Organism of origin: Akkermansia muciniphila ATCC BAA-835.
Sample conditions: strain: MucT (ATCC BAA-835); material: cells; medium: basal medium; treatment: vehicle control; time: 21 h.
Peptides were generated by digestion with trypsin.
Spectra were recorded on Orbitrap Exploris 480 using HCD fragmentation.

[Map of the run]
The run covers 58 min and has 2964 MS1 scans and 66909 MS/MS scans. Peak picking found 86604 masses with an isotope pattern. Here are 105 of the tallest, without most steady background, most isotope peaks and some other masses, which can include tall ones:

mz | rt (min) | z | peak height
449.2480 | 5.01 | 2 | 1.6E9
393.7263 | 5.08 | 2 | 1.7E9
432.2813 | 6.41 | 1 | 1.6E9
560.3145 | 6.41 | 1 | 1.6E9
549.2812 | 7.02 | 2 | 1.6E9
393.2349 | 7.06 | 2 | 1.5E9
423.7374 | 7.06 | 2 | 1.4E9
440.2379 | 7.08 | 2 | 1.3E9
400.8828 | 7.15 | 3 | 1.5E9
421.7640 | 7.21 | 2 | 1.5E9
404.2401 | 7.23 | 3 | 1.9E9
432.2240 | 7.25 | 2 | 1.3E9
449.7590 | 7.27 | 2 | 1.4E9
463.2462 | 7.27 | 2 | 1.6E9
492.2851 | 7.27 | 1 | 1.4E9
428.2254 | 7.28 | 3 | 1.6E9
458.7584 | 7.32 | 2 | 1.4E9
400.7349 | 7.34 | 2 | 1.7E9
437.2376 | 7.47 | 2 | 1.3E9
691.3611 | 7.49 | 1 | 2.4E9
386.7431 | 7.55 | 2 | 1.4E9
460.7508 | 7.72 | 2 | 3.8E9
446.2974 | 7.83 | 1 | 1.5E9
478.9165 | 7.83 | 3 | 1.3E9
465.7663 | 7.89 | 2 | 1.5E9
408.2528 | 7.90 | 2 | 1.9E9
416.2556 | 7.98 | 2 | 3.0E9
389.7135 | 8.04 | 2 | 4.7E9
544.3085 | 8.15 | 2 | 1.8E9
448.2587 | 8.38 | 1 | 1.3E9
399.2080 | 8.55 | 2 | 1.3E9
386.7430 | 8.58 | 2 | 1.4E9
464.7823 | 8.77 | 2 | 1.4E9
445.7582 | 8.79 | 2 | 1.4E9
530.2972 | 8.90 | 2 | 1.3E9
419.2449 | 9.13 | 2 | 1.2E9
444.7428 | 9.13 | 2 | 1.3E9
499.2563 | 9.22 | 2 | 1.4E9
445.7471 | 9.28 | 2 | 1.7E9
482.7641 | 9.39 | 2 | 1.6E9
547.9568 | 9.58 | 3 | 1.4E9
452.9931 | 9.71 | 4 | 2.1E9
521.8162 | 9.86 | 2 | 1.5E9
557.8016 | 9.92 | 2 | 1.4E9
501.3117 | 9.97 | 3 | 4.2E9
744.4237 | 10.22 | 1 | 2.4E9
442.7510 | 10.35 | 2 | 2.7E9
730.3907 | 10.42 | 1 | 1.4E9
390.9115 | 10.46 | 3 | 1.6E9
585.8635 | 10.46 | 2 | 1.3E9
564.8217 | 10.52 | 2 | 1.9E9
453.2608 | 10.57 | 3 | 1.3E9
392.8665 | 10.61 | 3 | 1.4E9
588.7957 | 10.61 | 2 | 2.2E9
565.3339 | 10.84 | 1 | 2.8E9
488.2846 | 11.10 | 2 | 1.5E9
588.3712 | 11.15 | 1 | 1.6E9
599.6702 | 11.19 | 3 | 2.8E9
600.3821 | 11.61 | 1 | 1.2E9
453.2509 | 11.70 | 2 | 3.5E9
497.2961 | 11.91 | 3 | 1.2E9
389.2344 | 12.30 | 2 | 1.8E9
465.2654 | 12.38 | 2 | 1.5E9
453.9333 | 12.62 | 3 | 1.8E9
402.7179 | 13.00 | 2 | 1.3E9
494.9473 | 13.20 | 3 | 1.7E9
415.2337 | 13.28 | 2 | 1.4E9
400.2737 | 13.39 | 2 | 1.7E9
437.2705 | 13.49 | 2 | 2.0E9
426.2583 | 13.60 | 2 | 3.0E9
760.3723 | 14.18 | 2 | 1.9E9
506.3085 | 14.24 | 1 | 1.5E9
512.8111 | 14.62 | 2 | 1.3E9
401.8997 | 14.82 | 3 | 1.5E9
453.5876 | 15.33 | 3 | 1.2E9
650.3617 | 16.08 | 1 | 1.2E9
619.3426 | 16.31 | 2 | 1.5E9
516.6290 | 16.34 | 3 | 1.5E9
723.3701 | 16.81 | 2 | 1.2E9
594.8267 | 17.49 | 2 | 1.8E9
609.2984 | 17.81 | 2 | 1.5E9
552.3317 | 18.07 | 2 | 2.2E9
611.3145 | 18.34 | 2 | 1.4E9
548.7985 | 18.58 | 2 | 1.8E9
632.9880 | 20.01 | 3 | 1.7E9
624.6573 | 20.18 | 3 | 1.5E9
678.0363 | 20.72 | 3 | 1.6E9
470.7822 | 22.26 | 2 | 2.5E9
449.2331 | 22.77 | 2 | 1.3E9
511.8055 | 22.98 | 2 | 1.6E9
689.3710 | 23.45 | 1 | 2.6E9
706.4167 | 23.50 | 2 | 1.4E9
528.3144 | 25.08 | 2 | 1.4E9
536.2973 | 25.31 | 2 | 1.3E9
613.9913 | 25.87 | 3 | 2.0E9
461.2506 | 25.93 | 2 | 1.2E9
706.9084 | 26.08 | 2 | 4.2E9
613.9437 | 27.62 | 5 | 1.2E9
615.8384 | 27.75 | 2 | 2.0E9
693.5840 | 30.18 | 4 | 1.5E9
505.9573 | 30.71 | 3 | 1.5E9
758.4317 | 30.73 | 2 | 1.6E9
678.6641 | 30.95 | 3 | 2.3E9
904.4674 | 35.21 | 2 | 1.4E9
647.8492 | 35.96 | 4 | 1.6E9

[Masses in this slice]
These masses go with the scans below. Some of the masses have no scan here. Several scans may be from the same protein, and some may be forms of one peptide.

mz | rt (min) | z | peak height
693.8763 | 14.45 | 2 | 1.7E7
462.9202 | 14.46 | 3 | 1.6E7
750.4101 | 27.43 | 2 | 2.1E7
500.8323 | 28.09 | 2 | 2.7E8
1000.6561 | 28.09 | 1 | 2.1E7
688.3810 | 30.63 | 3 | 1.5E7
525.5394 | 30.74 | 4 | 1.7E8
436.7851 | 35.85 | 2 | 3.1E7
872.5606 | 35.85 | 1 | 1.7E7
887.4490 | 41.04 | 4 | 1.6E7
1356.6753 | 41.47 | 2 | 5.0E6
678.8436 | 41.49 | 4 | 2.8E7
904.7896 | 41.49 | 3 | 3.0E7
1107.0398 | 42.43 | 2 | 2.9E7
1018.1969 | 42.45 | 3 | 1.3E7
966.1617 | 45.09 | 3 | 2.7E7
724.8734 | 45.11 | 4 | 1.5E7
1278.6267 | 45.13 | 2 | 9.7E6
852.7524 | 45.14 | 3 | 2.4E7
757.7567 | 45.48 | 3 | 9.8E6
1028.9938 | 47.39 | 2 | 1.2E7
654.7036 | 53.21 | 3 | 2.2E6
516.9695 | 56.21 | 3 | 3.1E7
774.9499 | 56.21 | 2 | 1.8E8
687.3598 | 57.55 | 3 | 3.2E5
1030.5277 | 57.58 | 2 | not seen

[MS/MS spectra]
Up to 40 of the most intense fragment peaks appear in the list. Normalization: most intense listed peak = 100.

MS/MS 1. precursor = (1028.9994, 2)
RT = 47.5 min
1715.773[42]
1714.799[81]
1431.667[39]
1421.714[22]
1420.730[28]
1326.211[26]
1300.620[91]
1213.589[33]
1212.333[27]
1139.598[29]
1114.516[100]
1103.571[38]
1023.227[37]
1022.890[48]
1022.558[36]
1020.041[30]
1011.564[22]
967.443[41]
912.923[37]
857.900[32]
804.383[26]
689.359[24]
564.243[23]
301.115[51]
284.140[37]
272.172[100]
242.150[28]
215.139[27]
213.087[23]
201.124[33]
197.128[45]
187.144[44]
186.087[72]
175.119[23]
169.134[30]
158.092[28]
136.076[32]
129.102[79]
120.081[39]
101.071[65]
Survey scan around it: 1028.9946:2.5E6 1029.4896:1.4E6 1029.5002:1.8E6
First choice: TLQPWMSVFYDETGAVGR
Match confidence: 99%
Protein: glycine--tRNA ligase (Amuc_1774, B2UMN6)
Peak assignments: 101.071 -> imm. Q, 120.081 -> imm. F, 136.076 -> imm. Y, 158.092 -> y1-NH3, 175.119 -> y1, 187.144 -> a2, 197.128 -> b2-H2O, 215.139 -> b2, 242.150 -> internal-LQ, 284.140 -> internal-PW, 689.359 -> y7, 804.383 -> y8, 857.900 -> y15(2+), 912.923 -> y16-H2O(2+), 967.443 -> y9, 1114.516 -> y10, 1213.589 -> y11, 1300.620 -> y12, 1431.667 -> y13, 1714.799 -> y15

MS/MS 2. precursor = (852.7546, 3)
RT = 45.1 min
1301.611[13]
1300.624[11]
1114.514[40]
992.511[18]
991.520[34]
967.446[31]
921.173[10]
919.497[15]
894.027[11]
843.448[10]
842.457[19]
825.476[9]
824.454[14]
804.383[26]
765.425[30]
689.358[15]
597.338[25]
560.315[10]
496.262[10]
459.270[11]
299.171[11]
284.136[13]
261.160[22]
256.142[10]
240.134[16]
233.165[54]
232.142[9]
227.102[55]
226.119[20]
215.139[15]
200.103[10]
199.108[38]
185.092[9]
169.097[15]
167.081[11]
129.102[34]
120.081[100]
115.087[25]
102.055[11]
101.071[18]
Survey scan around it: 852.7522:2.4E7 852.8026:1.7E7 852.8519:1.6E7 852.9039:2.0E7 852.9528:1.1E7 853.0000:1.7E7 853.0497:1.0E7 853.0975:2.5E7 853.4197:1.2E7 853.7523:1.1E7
Against scan 1, the neutral mass is about 499.26 Da heavier. The peaks in common include scan 1's y7, y8, y9, y10 and y12.
First choice: EIEKTLQPWMSVFYDETGAVGR
Match confidence: 90%
Protein: glycine--tRNA ligase (Amuc_1774, B2UMN6)
Peak assignments: 101.071 -> imm. Q, 102.055 -> a1, 120.081 -> imm. F, 215.139 -> a2, 232.142 -> y2, 459.270 -> y5, 560.315 -> y6, 689.358 -> y7, 804.383 -> y8, 824.454 -> b7-H2O, 842.457 -> b7, 967.446 -> y9, 1114.514 -> y10, 1300.624 -> y12

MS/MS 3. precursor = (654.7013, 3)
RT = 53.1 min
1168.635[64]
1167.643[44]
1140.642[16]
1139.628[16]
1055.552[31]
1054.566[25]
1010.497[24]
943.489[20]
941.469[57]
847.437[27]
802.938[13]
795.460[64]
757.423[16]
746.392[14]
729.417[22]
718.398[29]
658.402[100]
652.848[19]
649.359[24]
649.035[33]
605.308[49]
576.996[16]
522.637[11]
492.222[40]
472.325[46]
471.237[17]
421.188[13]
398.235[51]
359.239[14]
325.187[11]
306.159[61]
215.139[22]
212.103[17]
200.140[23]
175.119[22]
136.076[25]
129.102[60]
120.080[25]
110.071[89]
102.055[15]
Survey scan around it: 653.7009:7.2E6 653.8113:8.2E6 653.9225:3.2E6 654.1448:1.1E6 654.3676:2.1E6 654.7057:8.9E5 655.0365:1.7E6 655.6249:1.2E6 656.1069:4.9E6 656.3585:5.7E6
First choice: QERVAIEDLLHWLIAR
Match confidence: 90%
Protein: glycine--tRNA ligase (Amuc_1774, B2UMN6)
Peak assignments: 102.055 -> imm. E, 110.071 -> imm. H, 175.119 -> y1, 359.239 -> y3, 398.235 -> y6(2+), 471.237 -> b8(2+), 472.325 -> y4, 652.848 -> b11(2+), 658.402 -> y5, 795.460 -> y6, 941.469 -> b8, 1167.643 -> b10

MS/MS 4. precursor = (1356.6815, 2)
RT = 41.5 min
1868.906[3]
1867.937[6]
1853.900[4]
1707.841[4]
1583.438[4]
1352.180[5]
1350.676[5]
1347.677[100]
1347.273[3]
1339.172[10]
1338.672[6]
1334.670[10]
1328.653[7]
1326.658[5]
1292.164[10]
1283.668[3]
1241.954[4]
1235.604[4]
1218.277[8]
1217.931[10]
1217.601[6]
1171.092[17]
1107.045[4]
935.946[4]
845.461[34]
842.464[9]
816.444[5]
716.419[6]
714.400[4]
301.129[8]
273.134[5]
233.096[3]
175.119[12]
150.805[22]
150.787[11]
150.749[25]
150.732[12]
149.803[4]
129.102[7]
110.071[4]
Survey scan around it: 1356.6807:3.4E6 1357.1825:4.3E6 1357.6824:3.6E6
Relative to scan 2, the neutral mass is about 156.11 Da heavier. The peaks in common include scan 2's b7. Shifted by that mass: scan 2's y6 to 716.419 (y7 here), y7 to 845.461 (y8 here).
First choice: EIEKTLQPWMSVFYDETGAVGRR
Match confidence: 90%
Protein: glycine--tRNA ligase (Amuc_1774, B2UMN6)
Peak assignments: 175.119 -> y1, 714.400 -> b6, 716.419 -> y7, 842.464 -> b7, 845.461 -> y8, 935.946 -> y16(2+), 1107.045 -> y19(2+), 1171.092 -> y20(2+), 1235.604 -> y21(2+), 1292.164 -> y22(2+), 1326.658 -> b11-NH3, 1347.677 -> p-H2O(2+)

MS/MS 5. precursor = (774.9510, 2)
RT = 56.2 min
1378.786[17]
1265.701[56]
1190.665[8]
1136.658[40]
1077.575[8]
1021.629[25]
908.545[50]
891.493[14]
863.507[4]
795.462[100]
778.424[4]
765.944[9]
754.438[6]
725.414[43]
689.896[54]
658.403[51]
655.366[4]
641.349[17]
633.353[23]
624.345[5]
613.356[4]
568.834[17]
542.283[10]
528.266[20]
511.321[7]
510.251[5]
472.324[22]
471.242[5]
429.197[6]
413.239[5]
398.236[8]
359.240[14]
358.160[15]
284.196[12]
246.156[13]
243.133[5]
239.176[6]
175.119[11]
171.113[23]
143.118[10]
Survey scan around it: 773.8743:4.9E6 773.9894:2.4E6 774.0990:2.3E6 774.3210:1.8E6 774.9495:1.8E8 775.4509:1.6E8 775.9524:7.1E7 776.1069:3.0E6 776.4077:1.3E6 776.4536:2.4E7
Relative to scan 3, the neutral mass is about 413.19 Da lighter. The peaks in common include scan 3's y1, y3, y4, y5, y6 and y6(2+). Moved by the same mass: that scan's b8 to 528.266 (b5 here), b10 to 754.438 (b7 here).
First choice: VAIEDLLHWLIAR
Match confidence: 99%
Protein: glycine--tRNA ligase (Amuc_1774, B2UMN6)
Peak assignments: 143.118 -> a2, 171.113 -> b2, 175.119 -> y1, 243.133 -> internal-IE, 246.156 -> y2, 284.196 -> b3, 358.160 -> internal-IED, 359.240 -> y3, 398.236 -> y6(2+), 413.239 -> b4, 429.197 -> internal-AIED, 471.242 -> internal-IEDL, 472.324 -> y4, 510.251 -> b5-H2O, 511.321 -> y8(2+), 528.266 -> b5, 568.834 -> y9(2+), 613.356 -> a6, 624.345 -> y10-H2O(2+), 633.353 -> y10(2+), 641.349 -> b6, 658.403 -> y5, 689.896 -> y11(2+), 725.414 -> y12(2+), 754.438 -> b7, 765.944 -> p-H2O(2+), 795.462 -> y6, 891.493 -> b8, 908.545 -> y7, 1021.629 -> y8, 1077.575 -> b9, 1136.658 -> y9, 1190.665 -> b10, 1265.701 -> y10, 1378.786 -> y11

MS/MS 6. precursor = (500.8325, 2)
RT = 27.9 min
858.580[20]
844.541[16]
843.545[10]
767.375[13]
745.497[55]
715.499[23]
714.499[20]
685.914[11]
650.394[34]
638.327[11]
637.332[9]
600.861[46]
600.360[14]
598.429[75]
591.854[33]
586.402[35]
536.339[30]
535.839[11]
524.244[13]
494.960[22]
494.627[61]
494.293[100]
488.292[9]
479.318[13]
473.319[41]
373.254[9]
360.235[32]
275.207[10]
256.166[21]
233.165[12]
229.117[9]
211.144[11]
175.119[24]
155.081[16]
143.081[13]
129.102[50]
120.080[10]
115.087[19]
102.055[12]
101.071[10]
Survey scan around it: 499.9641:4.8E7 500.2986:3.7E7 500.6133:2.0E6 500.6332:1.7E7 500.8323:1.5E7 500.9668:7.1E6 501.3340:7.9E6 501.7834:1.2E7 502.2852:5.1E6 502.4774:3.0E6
First choice: AAIFPLLKK
Match confidence: 99%
Protein: glycine--tRNA ligase (Amuc_1774, B2UMN6)
Peak assignments: 115.087 -> a2, 120.080 -> imm. F, 129.102 -> y1-H2O, 143.081 -> b2, 256.166 -> b3, 275.207 -> y2, 373.254 -> y6(2+), 598.429 -> y5, 745.497 -> y6, 858.580 -> y7
Likely also present: QAVENLEKLLGKR/3 at m/z 499.96, with 175.119 -> y1, 360.235 -> y3, 473.319 -> y4, 586.402 -> y5, 714.499 -> y6, 843.545 -> y7

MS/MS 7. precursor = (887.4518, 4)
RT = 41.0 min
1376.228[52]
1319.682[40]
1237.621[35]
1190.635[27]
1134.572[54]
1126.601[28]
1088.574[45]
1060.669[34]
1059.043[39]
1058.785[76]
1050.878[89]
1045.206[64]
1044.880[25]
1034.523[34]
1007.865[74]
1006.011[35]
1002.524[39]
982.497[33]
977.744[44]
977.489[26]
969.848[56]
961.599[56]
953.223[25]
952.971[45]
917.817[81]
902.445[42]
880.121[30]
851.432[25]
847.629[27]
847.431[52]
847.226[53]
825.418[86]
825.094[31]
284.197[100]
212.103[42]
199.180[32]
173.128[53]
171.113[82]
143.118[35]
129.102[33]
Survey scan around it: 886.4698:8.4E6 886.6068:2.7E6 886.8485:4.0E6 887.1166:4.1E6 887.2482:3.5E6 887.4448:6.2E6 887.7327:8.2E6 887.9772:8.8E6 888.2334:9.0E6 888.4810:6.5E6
First choice: no reliable match

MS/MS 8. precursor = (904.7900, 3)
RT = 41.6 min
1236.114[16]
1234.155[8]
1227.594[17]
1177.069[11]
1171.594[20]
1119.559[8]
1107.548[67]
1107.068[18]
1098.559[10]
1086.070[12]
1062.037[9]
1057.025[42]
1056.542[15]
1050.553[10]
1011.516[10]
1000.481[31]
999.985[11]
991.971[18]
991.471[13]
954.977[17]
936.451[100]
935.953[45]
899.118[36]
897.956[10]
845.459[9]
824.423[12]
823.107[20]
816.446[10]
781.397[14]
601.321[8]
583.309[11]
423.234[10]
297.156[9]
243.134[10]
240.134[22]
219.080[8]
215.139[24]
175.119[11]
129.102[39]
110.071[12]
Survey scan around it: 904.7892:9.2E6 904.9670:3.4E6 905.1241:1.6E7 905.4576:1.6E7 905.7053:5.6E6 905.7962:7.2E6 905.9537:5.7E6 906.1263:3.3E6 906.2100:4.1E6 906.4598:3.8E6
Same neutral mass as scan 4, at another charge and at about the same time. Shared peaks include that scan's y1, y8 and y16(2+).
First choice: EIEKTLQPWMSVFYDETGAVGRR
Match confidence: 90%
Protein: glycine--tRNA ligase (Amuc_1774, B2UMN6)
Peak assignments: 175.119 -> y1, 215.139 -> a2, 243.134 -> b2, 423.234 -> y8(2+), 583.309 -> b5-H2O, 601.321 -> b5, 845.459 -> y8, 899.118 -> p-NH3(3+), 935.953 -> y16(2+), 991.471 -> y17-NH3(2+), 991.971 -> y17-NH3(2+)+i, 999.985 -> y17(2+)

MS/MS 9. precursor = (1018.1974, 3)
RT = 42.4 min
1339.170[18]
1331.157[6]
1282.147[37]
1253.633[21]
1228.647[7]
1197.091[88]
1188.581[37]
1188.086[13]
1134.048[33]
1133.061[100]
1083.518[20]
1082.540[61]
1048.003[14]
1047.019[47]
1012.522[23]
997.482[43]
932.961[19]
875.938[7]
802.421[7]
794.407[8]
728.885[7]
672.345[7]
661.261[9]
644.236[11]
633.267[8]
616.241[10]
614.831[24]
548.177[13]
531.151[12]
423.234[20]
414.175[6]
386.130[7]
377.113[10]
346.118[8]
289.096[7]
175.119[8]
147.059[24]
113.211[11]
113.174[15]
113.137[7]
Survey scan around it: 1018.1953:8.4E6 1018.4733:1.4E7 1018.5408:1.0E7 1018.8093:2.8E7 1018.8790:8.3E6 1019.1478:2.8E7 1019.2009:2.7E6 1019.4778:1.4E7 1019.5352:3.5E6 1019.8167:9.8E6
First choice: IAREIEKTLQPWMSVFYDETGAVGRR
Match confidence: 60%
Protein: glycine--tRNA ligase (Amuc_1774, B2UMN6), if the peptide is right
Peak assignments: 175.119 -> y1, 423.234 -> y8(2+), 1012.522 -> p-NH3(3+), 1048.003 -> y18-NH3(2+)

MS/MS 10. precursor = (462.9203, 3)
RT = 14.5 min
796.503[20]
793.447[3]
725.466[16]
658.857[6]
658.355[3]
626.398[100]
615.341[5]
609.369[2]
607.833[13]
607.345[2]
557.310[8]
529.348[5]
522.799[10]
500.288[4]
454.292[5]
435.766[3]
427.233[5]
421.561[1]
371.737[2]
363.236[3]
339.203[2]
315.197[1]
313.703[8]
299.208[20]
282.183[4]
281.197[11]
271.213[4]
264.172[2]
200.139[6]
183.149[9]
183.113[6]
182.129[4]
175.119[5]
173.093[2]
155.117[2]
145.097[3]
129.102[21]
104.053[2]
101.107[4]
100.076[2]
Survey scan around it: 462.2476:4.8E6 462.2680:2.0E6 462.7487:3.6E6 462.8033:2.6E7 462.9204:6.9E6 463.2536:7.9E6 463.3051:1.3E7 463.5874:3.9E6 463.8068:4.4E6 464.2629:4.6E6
First choice: ATTNEQLGALGRR
Match confidence: 90%
Protein: 2-C-methyl-D-erythritol 2,4-cyclodiphosphate synthase (ispF, B2URI3)
Peak assignments: 145.097 -> a2, 173.093 -> b2, 175.119 -> y1, 315.197 -> y6(2+), 371.737 -> y7(2+), 435.766 -> y8(2+), 500.288 -> y9(2+), 557.310 -> y10(2+), 607.833 -> y11(2+), 658.355 -> y12(2+)
Likely also present: KAVPGIAIR/2 at m/z 462.80, with 200.139 -> b2, 299.208 -> b3, 529.348 -> y5, 626.398 -> y6, 725.466 -> y7, 796.503 -> y8

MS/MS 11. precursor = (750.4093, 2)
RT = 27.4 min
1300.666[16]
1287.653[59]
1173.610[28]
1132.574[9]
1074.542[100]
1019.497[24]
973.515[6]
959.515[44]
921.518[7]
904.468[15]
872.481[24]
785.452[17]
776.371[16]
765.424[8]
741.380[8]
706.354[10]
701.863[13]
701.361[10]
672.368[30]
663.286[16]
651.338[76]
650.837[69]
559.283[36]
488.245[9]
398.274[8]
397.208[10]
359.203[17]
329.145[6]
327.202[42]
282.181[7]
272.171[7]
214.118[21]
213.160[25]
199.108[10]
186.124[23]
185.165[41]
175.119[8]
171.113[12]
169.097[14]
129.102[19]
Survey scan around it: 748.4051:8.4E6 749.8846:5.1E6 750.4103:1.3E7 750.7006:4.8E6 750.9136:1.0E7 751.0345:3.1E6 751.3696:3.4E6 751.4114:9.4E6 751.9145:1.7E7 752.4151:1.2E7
First choice: IVNVDSSLIAESPR
Match confidence: 99%
Protein: 2-C-methyl-D-erythritol 2,4-cyclodiphosphate synthase (ispF, B2URI3)
Peak assignments: 175.119 -> y1, 185.165 -> a2, 186.124 -> internal-VN-CO, 213.160 -> b2, 214.118 -> internal-VN, 272.171 -> y2, 327.202 -> b3, 329.145 -> internal-NVD, 359.203 -> y3, 488.245 -> y4, 559.283 -> y5, 672.368 -> y6, 785.452 -> y7, 872.481 -> y8, 959.515 -> y9, 1074.542 -> y10, 1173.610 -> y11, 1287.653 -> y12

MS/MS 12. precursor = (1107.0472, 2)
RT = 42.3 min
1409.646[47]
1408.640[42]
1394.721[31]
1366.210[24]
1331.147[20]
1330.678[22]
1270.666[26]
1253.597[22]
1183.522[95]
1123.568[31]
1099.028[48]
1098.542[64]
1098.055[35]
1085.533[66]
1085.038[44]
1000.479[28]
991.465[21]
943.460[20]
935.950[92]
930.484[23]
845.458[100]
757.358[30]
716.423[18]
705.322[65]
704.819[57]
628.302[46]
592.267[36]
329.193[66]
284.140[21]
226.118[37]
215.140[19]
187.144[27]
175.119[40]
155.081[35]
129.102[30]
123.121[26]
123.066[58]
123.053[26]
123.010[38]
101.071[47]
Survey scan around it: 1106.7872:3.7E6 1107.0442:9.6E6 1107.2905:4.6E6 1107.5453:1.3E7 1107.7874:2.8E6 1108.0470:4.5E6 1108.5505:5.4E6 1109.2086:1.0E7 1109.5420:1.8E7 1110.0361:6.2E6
Against scan 1, this peptide measures about 156.10 Da heavier. Shared peaks include scan 1's b2 and y1. Moved by the same mass, divided by the ion's charge: scan 1's y7 to 845.458 (y8 here), y15(2+) to 935.950 (y16(2+) here).
First choice: TLQPWMSVFYDETGAVGRR
Match confidence: 99%
Protein: glycine--tRNA ligase (Amuc_1774, B2UMN6)
Peak assignments: 101.071 -> imm. Q, 175.119 -> y1, 187.144 -> a2, 215.140 -> b2, 716.423 -> y7, 757.358 -> b6, 845.458 -> y8, 935.950 -> y16(2+), 943.460 -> b8, 991.465 -> y17-NH3(2+), 1098.055 -> p-H2O(2+), 1098.542 -> p-NH3(2+), 1123.568 -> y10, 1253.597 -> b10

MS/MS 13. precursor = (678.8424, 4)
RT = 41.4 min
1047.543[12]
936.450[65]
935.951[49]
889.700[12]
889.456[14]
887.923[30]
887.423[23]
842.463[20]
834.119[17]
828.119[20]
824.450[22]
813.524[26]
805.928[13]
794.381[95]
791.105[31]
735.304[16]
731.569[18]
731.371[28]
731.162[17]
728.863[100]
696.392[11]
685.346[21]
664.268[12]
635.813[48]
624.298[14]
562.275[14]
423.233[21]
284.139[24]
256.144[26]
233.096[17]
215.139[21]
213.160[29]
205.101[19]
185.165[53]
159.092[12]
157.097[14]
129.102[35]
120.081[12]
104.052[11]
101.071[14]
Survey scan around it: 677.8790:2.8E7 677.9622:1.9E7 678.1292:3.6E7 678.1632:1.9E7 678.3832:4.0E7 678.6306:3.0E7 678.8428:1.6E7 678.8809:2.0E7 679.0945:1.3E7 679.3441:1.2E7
First choice: EIEKTLQPWMSVFYDETGAVGRR
Match confidence: 90%
Protein: glycine--tRNA ligase (Amuc_1774, B2UMN6)
Peak assignments: 101.071 -> imm. Q, 104.052 -> imm. M, 120.081 -> imm. F, 129.102 -> internal-VG-CO, 157.097 -> internal-VG, 159.092 -> imm. W, 215.139 -> a2, 256.144 -> internal-PW-CO, 284.139 -> internal-PW, 423.233 -> y8(2+), 562.275 -> y10(2+), 624.298 -> y16(3+), 635.813 -> y11(2+), 685.346 -> y12(2+), 696.392 -> b6-H2O, 728.863 -> y13(2+), 794.381 -> y14(2+), 824.450 -> b7-H2O, 842.463 -> b7, 887.423 -> y15(2+), 887.923 -> y15(2+)+i, 935.951 -> y16(2+), 936.450 -> y16(2+)+i

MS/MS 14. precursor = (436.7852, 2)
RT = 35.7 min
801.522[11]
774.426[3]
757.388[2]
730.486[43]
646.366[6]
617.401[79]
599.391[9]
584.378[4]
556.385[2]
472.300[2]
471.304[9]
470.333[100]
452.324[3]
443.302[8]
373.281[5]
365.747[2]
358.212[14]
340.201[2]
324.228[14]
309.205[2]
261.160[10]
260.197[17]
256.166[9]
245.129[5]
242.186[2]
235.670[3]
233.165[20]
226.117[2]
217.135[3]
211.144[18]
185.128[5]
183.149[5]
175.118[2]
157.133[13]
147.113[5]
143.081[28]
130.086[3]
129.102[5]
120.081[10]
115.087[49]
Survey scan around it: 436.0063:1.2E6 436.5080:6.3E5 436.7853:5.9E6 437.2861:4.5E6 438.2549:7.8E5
Compared with scan 6, this peptide measures about 128.09 Da lighter. Recurring here: scan 6's b2 and b3. Moved by the same mass, divided by the ion's charge: scan 6's y2 to 147.113 (y1 here), y5 to 470.333 (y4 here), y6 to 617.401 (y5 here), y6(2+) to 309.205 (y5(2+) here), y7 to 730.486 (y6 here).
First choice: AAIFPLLK
Match confidence: 99%
Protein: glycine--tRNA ligase (Amuc_1774, B2UMN6)
Peak assignments: 115.087 -> a2, 120.081 -> imm. F, 129.102 -> y1-H2O, 130.086 -> y1-NH3, 143.081 -> b2, 147.113 -> y1, 157.133 -> internal-AI-CO, 183.149 -> internal-PL-CO, 185.128 -> internal-AI, 211.144 -> internal-PL, 217.135 -> internal-FP-CO, 233.165 -> internal-IF-CO, 235.670 -> y4(2+), 242.186 -> y2-H2O, 245.129 -> internal-FP, 256.166 -> b3, 260.197 -> y2, 261.160 -> internal-IF, 309.205 -> y5(2+), 324.228 -> internal-PLL, 358.212 -> internal-IFP, 365.747 -> y6(2+), 373.281 -> y3, 452.324 -> y4-H2O, 470.333 -> y4, 617.401 -> y5, 730.486 -> y6, 801.522 -> y7

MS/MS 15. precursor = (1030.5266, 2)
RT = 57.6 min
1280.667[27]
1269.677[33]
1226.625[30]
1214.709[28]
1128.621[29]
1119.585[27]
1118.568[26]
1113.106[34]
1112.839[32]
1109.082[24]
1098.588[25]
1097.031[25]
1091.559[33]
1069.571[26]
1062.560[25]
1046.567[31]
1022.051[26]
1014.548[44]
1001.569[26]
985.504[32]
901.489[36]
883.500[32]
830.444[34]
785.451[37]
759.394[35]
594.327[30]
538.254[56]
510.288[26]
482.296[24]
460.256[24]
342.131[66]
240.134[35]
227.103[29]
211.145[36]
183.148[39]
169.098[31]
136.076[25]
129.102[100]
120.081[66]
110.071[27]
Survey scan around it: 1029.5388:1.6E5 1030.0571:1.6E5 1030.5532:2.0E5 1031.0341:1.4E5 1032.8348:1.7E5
First choice: EGIAAFAVAAILMPEDLTMP
Match confidence: 60%
Protein: 2-C-methyl-D-erythritol 2,4-cyclodiphosphate synthase (ispF, B2URI3), if the peptide is right
Peak assignments: 120.081 -> imm. F, 759.394 -> b8, 830.444 -> b9, 901.489 -> b10, 1014.548 -> b11

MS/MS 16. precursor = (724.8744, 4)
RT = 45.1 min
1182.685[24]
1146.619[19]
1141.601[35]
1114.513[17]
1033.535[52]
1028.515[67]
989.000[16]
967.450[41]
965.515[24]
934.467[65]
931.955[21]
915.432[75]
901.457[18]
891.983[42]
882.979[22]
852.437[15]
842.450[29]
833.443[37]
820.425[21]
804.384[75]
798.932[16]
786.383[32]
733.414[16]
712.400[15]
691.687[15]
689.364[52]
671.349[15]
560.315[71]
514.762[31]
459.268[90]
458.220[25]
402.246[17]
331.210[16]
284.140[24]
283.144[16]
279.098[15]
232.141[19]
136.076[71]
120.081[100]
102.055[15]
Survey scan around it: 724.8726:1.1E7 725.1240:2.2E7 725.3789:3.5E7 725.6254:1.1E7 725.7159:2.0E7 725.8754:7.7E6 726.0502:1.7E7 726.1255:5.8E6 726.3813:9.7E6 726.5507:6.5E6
Compared with scan 2, this peptide measures about 340.23 Da heavier. Recurring here: that scan's y2, y5, y6, y7, y8, y9 and y10. Moved by the same mass: that scan's b7 to 1182.685 (b10 here).
First choice: IAREIEKTLQPWMSVFYDETGAVGR
Match confidence: 99%
Protein: glycine--tRNA ligase (Amuc_1774, B2UMN6)
Peak assignments: 102.055 -> imm. E, 120.081 -> imm. F, 136.076 -> imm. Y, 232.141 -> y2, 279.098 -> internal-YD, 284.140 -> internal-PW, 331.210 -> y3, 402.246 -> y4, 459.268 -> y5, 560.315 -> y6, 671.349 -> y7-H2O, 689.364 -> y7, 712.400 -> b6, 733.414 -> b12(2+), 798.932 -> b13(2+), 804.384 -> y8, 833.443 -> b14-H2O(2+), 842.450 -> b14(2+), 882.979 -> b15-H2O(2+), 891.983 -> b15(2+), 965.515 -> b16(2+), 967.450 -> y9, 1114.513 -> y10, 1182.685 -> b10
Likely also present: GRWDSIAELLVNMDAVEKK/3 at m/z 725.38, with 820.425 -> y7, 915.432 -> b8, 934.467 -> y8, 1028.515 -> b9, 1033.535 -> y9, 1141.601 -> b10, 1146.619 -> y10

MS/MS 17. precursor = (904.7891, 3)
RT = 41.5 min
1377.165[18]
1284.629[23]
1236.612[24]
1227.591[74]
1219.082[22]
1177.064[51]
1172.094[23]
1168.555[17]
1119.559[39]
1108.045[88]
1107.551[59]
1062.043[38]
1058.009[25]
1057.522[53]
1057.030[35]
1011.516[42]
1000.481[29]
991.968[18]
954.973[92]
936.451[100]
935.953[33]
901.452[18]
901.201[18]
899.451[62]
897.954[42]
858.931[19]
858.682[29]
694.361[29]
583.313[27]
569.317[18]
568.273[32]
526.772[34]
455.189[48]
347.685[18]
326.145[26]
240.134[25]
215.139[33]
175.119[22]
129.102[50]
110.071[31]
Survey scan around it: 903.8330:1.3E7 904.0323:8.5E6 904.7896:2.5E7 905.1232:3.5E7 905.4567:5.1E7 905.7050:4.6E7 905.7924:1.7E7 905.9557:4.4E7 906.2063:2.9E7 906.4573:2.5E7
First choice: EIEKTLQPWMSVFYDETGAVGRR
Match confidence: 60%
Protein: glycine--tRNA ligase (Amuc_1774, B2UMN6), if the peptide is right
Peak assignments: 175.119 -> y1, 215.139 -> a2, 583.313 -> b5-H2O, 935.953 -> y16(2+)
Likely also present: TSHEIGKIADITDDTLNGMIKQEWLDSFRER/4 at m/z 905.45, with 326.145 -> b3, 455.189 -> b4, 568.273 -> b5, 694.361 -> y5

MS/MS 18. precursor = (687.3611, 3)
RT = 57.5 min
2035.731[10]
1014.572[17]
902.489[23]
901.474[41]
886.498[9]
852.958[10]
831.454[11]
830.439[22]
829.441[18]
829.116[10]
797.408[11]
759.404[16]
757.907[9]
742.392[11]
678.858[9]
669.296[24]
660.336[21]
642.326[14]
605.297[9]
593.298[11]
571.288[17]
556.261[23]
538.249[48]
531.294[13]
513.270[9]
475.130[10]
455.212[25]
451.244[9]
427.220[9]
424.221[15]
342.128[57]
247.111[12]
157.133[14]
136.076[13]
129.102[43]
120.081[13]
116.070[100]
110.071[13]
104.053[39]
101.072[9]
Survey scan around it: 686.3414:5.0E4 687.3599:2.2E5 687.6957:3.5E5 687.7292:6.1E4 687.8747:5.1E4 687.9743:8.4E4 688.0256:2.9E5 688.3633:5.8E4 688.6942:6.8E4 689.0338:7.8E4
First choice: EGIAAFAVAAILMPEDLTMP
Match confidence: 90%
Protein: 2-C-methyl-D-erythritol 2,4-cyclodiphosphate synthase (ispF, B2URI3)
Peak assignments: 104.053 -> imm. M, 116.070 -> y1, 120.081 -> imm. F, 247.111 -> y2, 342.128 -> internal-PED, 424.221 -> b5-H2O, 455.212 -> internal-PEDL, 556.261 -> internal-PEDLT, 571.288 -> b6-H2O, 642.326 -> b7-H2O, 660.336 -> b7, 759.404 -> b8, 830.439 -> b9, 901.474 -> b10, 1014.572 -> b11

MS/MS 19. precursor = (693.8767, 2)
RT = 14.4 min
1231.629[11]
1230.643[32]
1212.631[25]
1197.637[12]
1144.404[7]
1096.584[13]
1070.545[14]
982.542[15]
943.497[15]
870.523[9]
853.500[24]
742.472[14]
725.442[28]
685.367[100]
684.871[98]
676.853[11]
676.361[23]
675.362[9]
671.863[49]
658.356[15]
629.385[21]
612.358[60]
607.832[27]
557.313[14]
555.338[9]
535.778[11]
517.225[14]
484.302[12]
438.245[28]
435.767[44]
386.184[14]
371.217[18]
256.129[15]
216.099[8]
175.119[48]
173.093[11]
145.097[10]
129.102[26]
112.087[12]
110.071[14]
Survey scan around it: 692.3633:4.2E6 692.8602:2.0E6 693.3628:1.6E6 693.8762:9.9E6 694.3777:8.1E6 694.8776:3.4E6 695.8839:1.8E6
The same neutral mass as scan 10, in a different charge state and at about the same time. The peaks in common include that scan's b2, y1, y8(2+), y10(2+), y11(2+) and y12(2+).
First choice: ATTNEQLGALGRR
Match confidence: 99%
Protein: 2-C-methyl-D-erythritol 2,4-cyclodiphosphate synthase (ispF, B2URI3)
Peak assignments: 112.087 -> imm. R-NH3, 145.097 -> a2, 173.093 -> b2, 175.119 -> y1, 216.099 -> internal-TN, 256.129 -> b3-H2O, 371.217 -> y3-NH3, 435.767 -> y8(2+), 484.302 -> y4-NH3, 517.225 -> b5, 555.338 -> y5-NH3, 557.313 -> y10(2+), 607.832 -> y11(2+), 612.358 -> y6-NH3, 629.385 -> y6, 658.356 -> y12(2+), 684.871 -> p-H2O(2+), 685.367 -> p-NH3(2+), 725.442 -> y7-NH3, 742.472 -> y7, 853.500 -> y8-NH3, 870.523 -> y8, 982.542 -> y9-NH3, 1096.584 -> y10-NH3, 1197.637 -> y11-NH3, 1212.631 -> b12

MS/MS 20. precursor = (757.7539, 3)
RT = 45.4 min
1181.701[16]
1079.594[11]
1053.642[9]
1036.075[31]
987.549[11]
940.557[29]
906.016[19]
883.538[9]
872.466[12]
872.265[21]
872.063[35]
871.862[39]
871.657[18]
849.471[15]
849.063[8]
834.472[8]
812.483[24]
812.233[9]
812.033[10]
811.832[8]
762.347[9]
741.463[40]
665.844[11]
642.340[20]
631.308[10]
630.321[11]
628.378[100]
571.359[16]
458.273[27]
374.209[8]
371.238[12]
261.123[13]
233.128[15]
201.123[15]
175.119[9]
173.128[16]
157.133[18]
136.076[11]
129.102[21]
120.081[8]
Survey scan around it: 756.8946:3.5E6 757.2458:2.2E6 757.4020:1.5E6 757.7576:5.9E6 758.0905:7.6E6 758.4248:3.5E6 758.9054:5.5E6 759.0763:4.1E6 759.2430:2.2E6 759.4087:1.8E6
First choice: ISPYLEQMKGALGAALGISPVR
Match confidence: 99%
Protein: 2-C-methyl-D-erythritol 2,4-cyclodiphosphate synthase (ispF, B2URI3)
Peak assignments: 136.076 -> imm. Y, 173.128 -> a2, 175.119 -> y1, 201.123 -> b2, 233.128 -> internal-PY-CO, 261.123 -> internal-PY, 371.238 -> y3, 374.209 -> internal-PYL, 458.273 -> y4, 571.359 -> y5, 628.378 -> y6, 631.308 -> internal-PYLEQ, 741.463 -> y7, 762.347 -> internal-PYLEQM, 849.471 -> y17(2+), 883.538 -> y9, 906.016 -> y18(2+), 940.557 -> y10, 987.549 -> y19(2+), 1036.075 -> y20(2+), 1053.642 -> y11, 1079.594 -> y21(2+), 1181.701 -> y13

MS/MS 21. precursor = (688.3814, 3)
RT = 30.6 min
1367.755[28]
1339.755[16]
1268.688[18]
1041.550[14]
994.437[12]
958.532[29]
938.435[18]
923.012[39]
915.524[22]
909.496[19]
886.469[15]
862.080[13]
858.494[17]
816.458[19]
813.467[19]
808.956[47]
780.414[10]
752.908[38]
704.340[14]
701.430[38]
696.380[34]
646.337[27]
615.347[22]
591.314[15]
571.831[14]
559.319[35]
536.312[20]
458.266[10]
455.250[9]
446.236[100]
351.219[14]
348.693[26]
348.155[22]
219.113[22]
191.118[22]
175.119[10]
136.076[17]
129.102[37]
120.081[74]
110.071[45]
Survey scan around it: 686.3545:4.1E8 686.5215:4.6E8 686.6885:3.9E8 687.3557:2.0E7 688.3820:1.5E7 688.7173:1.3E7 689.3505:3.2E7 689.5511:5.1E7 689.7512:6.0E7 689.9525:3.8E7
First choice: FAEVPRPLMLGGVHIPSSR
Match confidence: 99%
Protein: 2-C-methyl-D-erythritol 2,4-cyclodiphosphate synthase (ispF, B2URI3)
Peak assignments: 110.071 -> imm. H, 120.081 -> imm. F, 175.119 -> y1, 191.118 -> a2, 219.113 -> b2, 348.155 -> b3, 348.693 -> y6(2+), 446.236 -> y4, 455.250 -> y9(2+), 559.319 -> y5, 696.380 -> y6, 752.908 -> b14(2+), 808.956 -> y15(2+), 858.494 -> y16(2+), 909.496 -> y9, 923.012 -> y17(2+), 958.532 -> y18(2+), 1041.550 -> b9, 1268.688 -> b12, 1339.755 -> a13, 1367.755 -> b13

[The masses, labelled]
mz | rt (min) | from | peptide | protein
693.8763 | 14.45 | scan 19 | ATTNEQLGALGRR | ispF
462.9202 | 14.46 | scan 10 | ATTNEQLGALGRR | ispF
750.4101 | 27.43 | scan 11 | IVNVDSSLIAESPR | ispF
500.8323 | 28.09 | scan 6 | AAIFPLLKK | glycine--tRNA ligase (B2UMN6)
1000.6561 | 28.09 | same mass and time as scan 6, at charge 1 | AAIFPLLKK | glycine--tRNA ligase (B2UMN6)
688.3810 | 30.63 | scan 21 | FAEVPRPLMLGGVHIPSSR | ispF
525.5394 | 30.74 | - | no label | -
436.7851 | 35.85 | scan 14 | AAIFPLLK | glycine--tRNA ligase (B2UMN6)
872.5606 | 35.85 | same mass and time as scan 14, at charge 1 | AAIFPLLK | glycine--tRNA ligase (B2UMN6)
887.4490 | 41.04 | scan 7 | no label | -
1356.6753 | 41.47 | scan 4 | EIEKTLQPWMSVFYDETGAVGRR | glycine--tRNA ligase (B2UMN6)
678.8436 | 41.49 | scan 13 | EIEKTLQPWMSVFYDETGAVGRR | glycine--tRNA ligase (B2UMN6)
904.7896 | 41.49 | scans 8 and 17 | EIEKTLQPWMSVFYDETGAVGRR | glycine--tRNA ligase (B2UMN6)
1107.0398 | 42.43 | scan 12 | TLQPWMSVFYDETGAVGRR | glycine--tRNA ligase (B2UMN6)
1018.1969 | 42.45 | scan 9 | IAREIEKTLQPWMSVFYDETGAVGRR (uncertain) | glycine--tRNA ligase (B2UMN6), if the peptide is right
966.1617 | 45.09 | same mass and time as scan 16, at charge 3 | IAREIEKTLQPWMSVFYDETGAVGR | glycine--tRNA ligase (B2UMN6)
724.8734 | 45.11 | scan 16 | IAREIEKTLQPWMSVFYDETGAVGR | glycine--tRNA ligase (B2UMN6)
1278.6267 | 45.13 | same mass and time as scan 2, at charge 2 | EIEKTLQPWMSVFYDETGAVGR | glycine--tRNA ligase (B2UMN6)
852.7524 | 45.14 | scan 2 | EIEKTLQPWMSVFYDETGAVGR | glycine--tRNA ligase (B2UMN6)
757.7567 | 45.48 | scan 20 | ISPYLEQMKGALGAALGISPVR | ispF
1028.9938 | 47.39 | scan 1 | TLQPWMSVFYDETGAVGR | glycine--tRNA ligase (B2UMN6)
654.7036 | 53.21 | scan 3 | QERVAIEDLLHWLIAR | glycine--tRNA ligase (B2UMN6)
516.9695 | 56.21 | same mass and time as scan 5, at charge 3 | VAIEDLLHWLIAR | glycine--tRNA ligase (B2UMN6)
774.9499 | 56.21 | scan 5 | VAIEDLLHWLIAR | glycine--tRNA ligase (B2UMN6)
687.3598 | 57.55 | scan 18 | EGIAAFAVAAILMPEDLTMP | ispF
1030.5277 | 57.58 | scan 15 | EGIAAFAVAAILMPEDLTMP (uncertain) | ispF, if the peptide is right

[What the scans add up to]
- Scans 1, 2, 3, 4, 5, 6, 8, 12, 13, 14 and 16: 9 peptides of glycine--tRNA ligase (Amuc_1774, B2UMN6). These scans cover residues 427-435, 442-467 and 508-523 of its 525 residues. Scans 9 and 17 may belong here too.
- Scans 10, 11, 18, 19, 20 and 21: 5 peptides of 2-C-methyl-D-erythritol 2,4-cyclodiphosphate synthase (ispF, B2URI3). These scans cover residues 17-35, 97-132 and 137-169 of its 169 residues. Scan 15 may belong here too.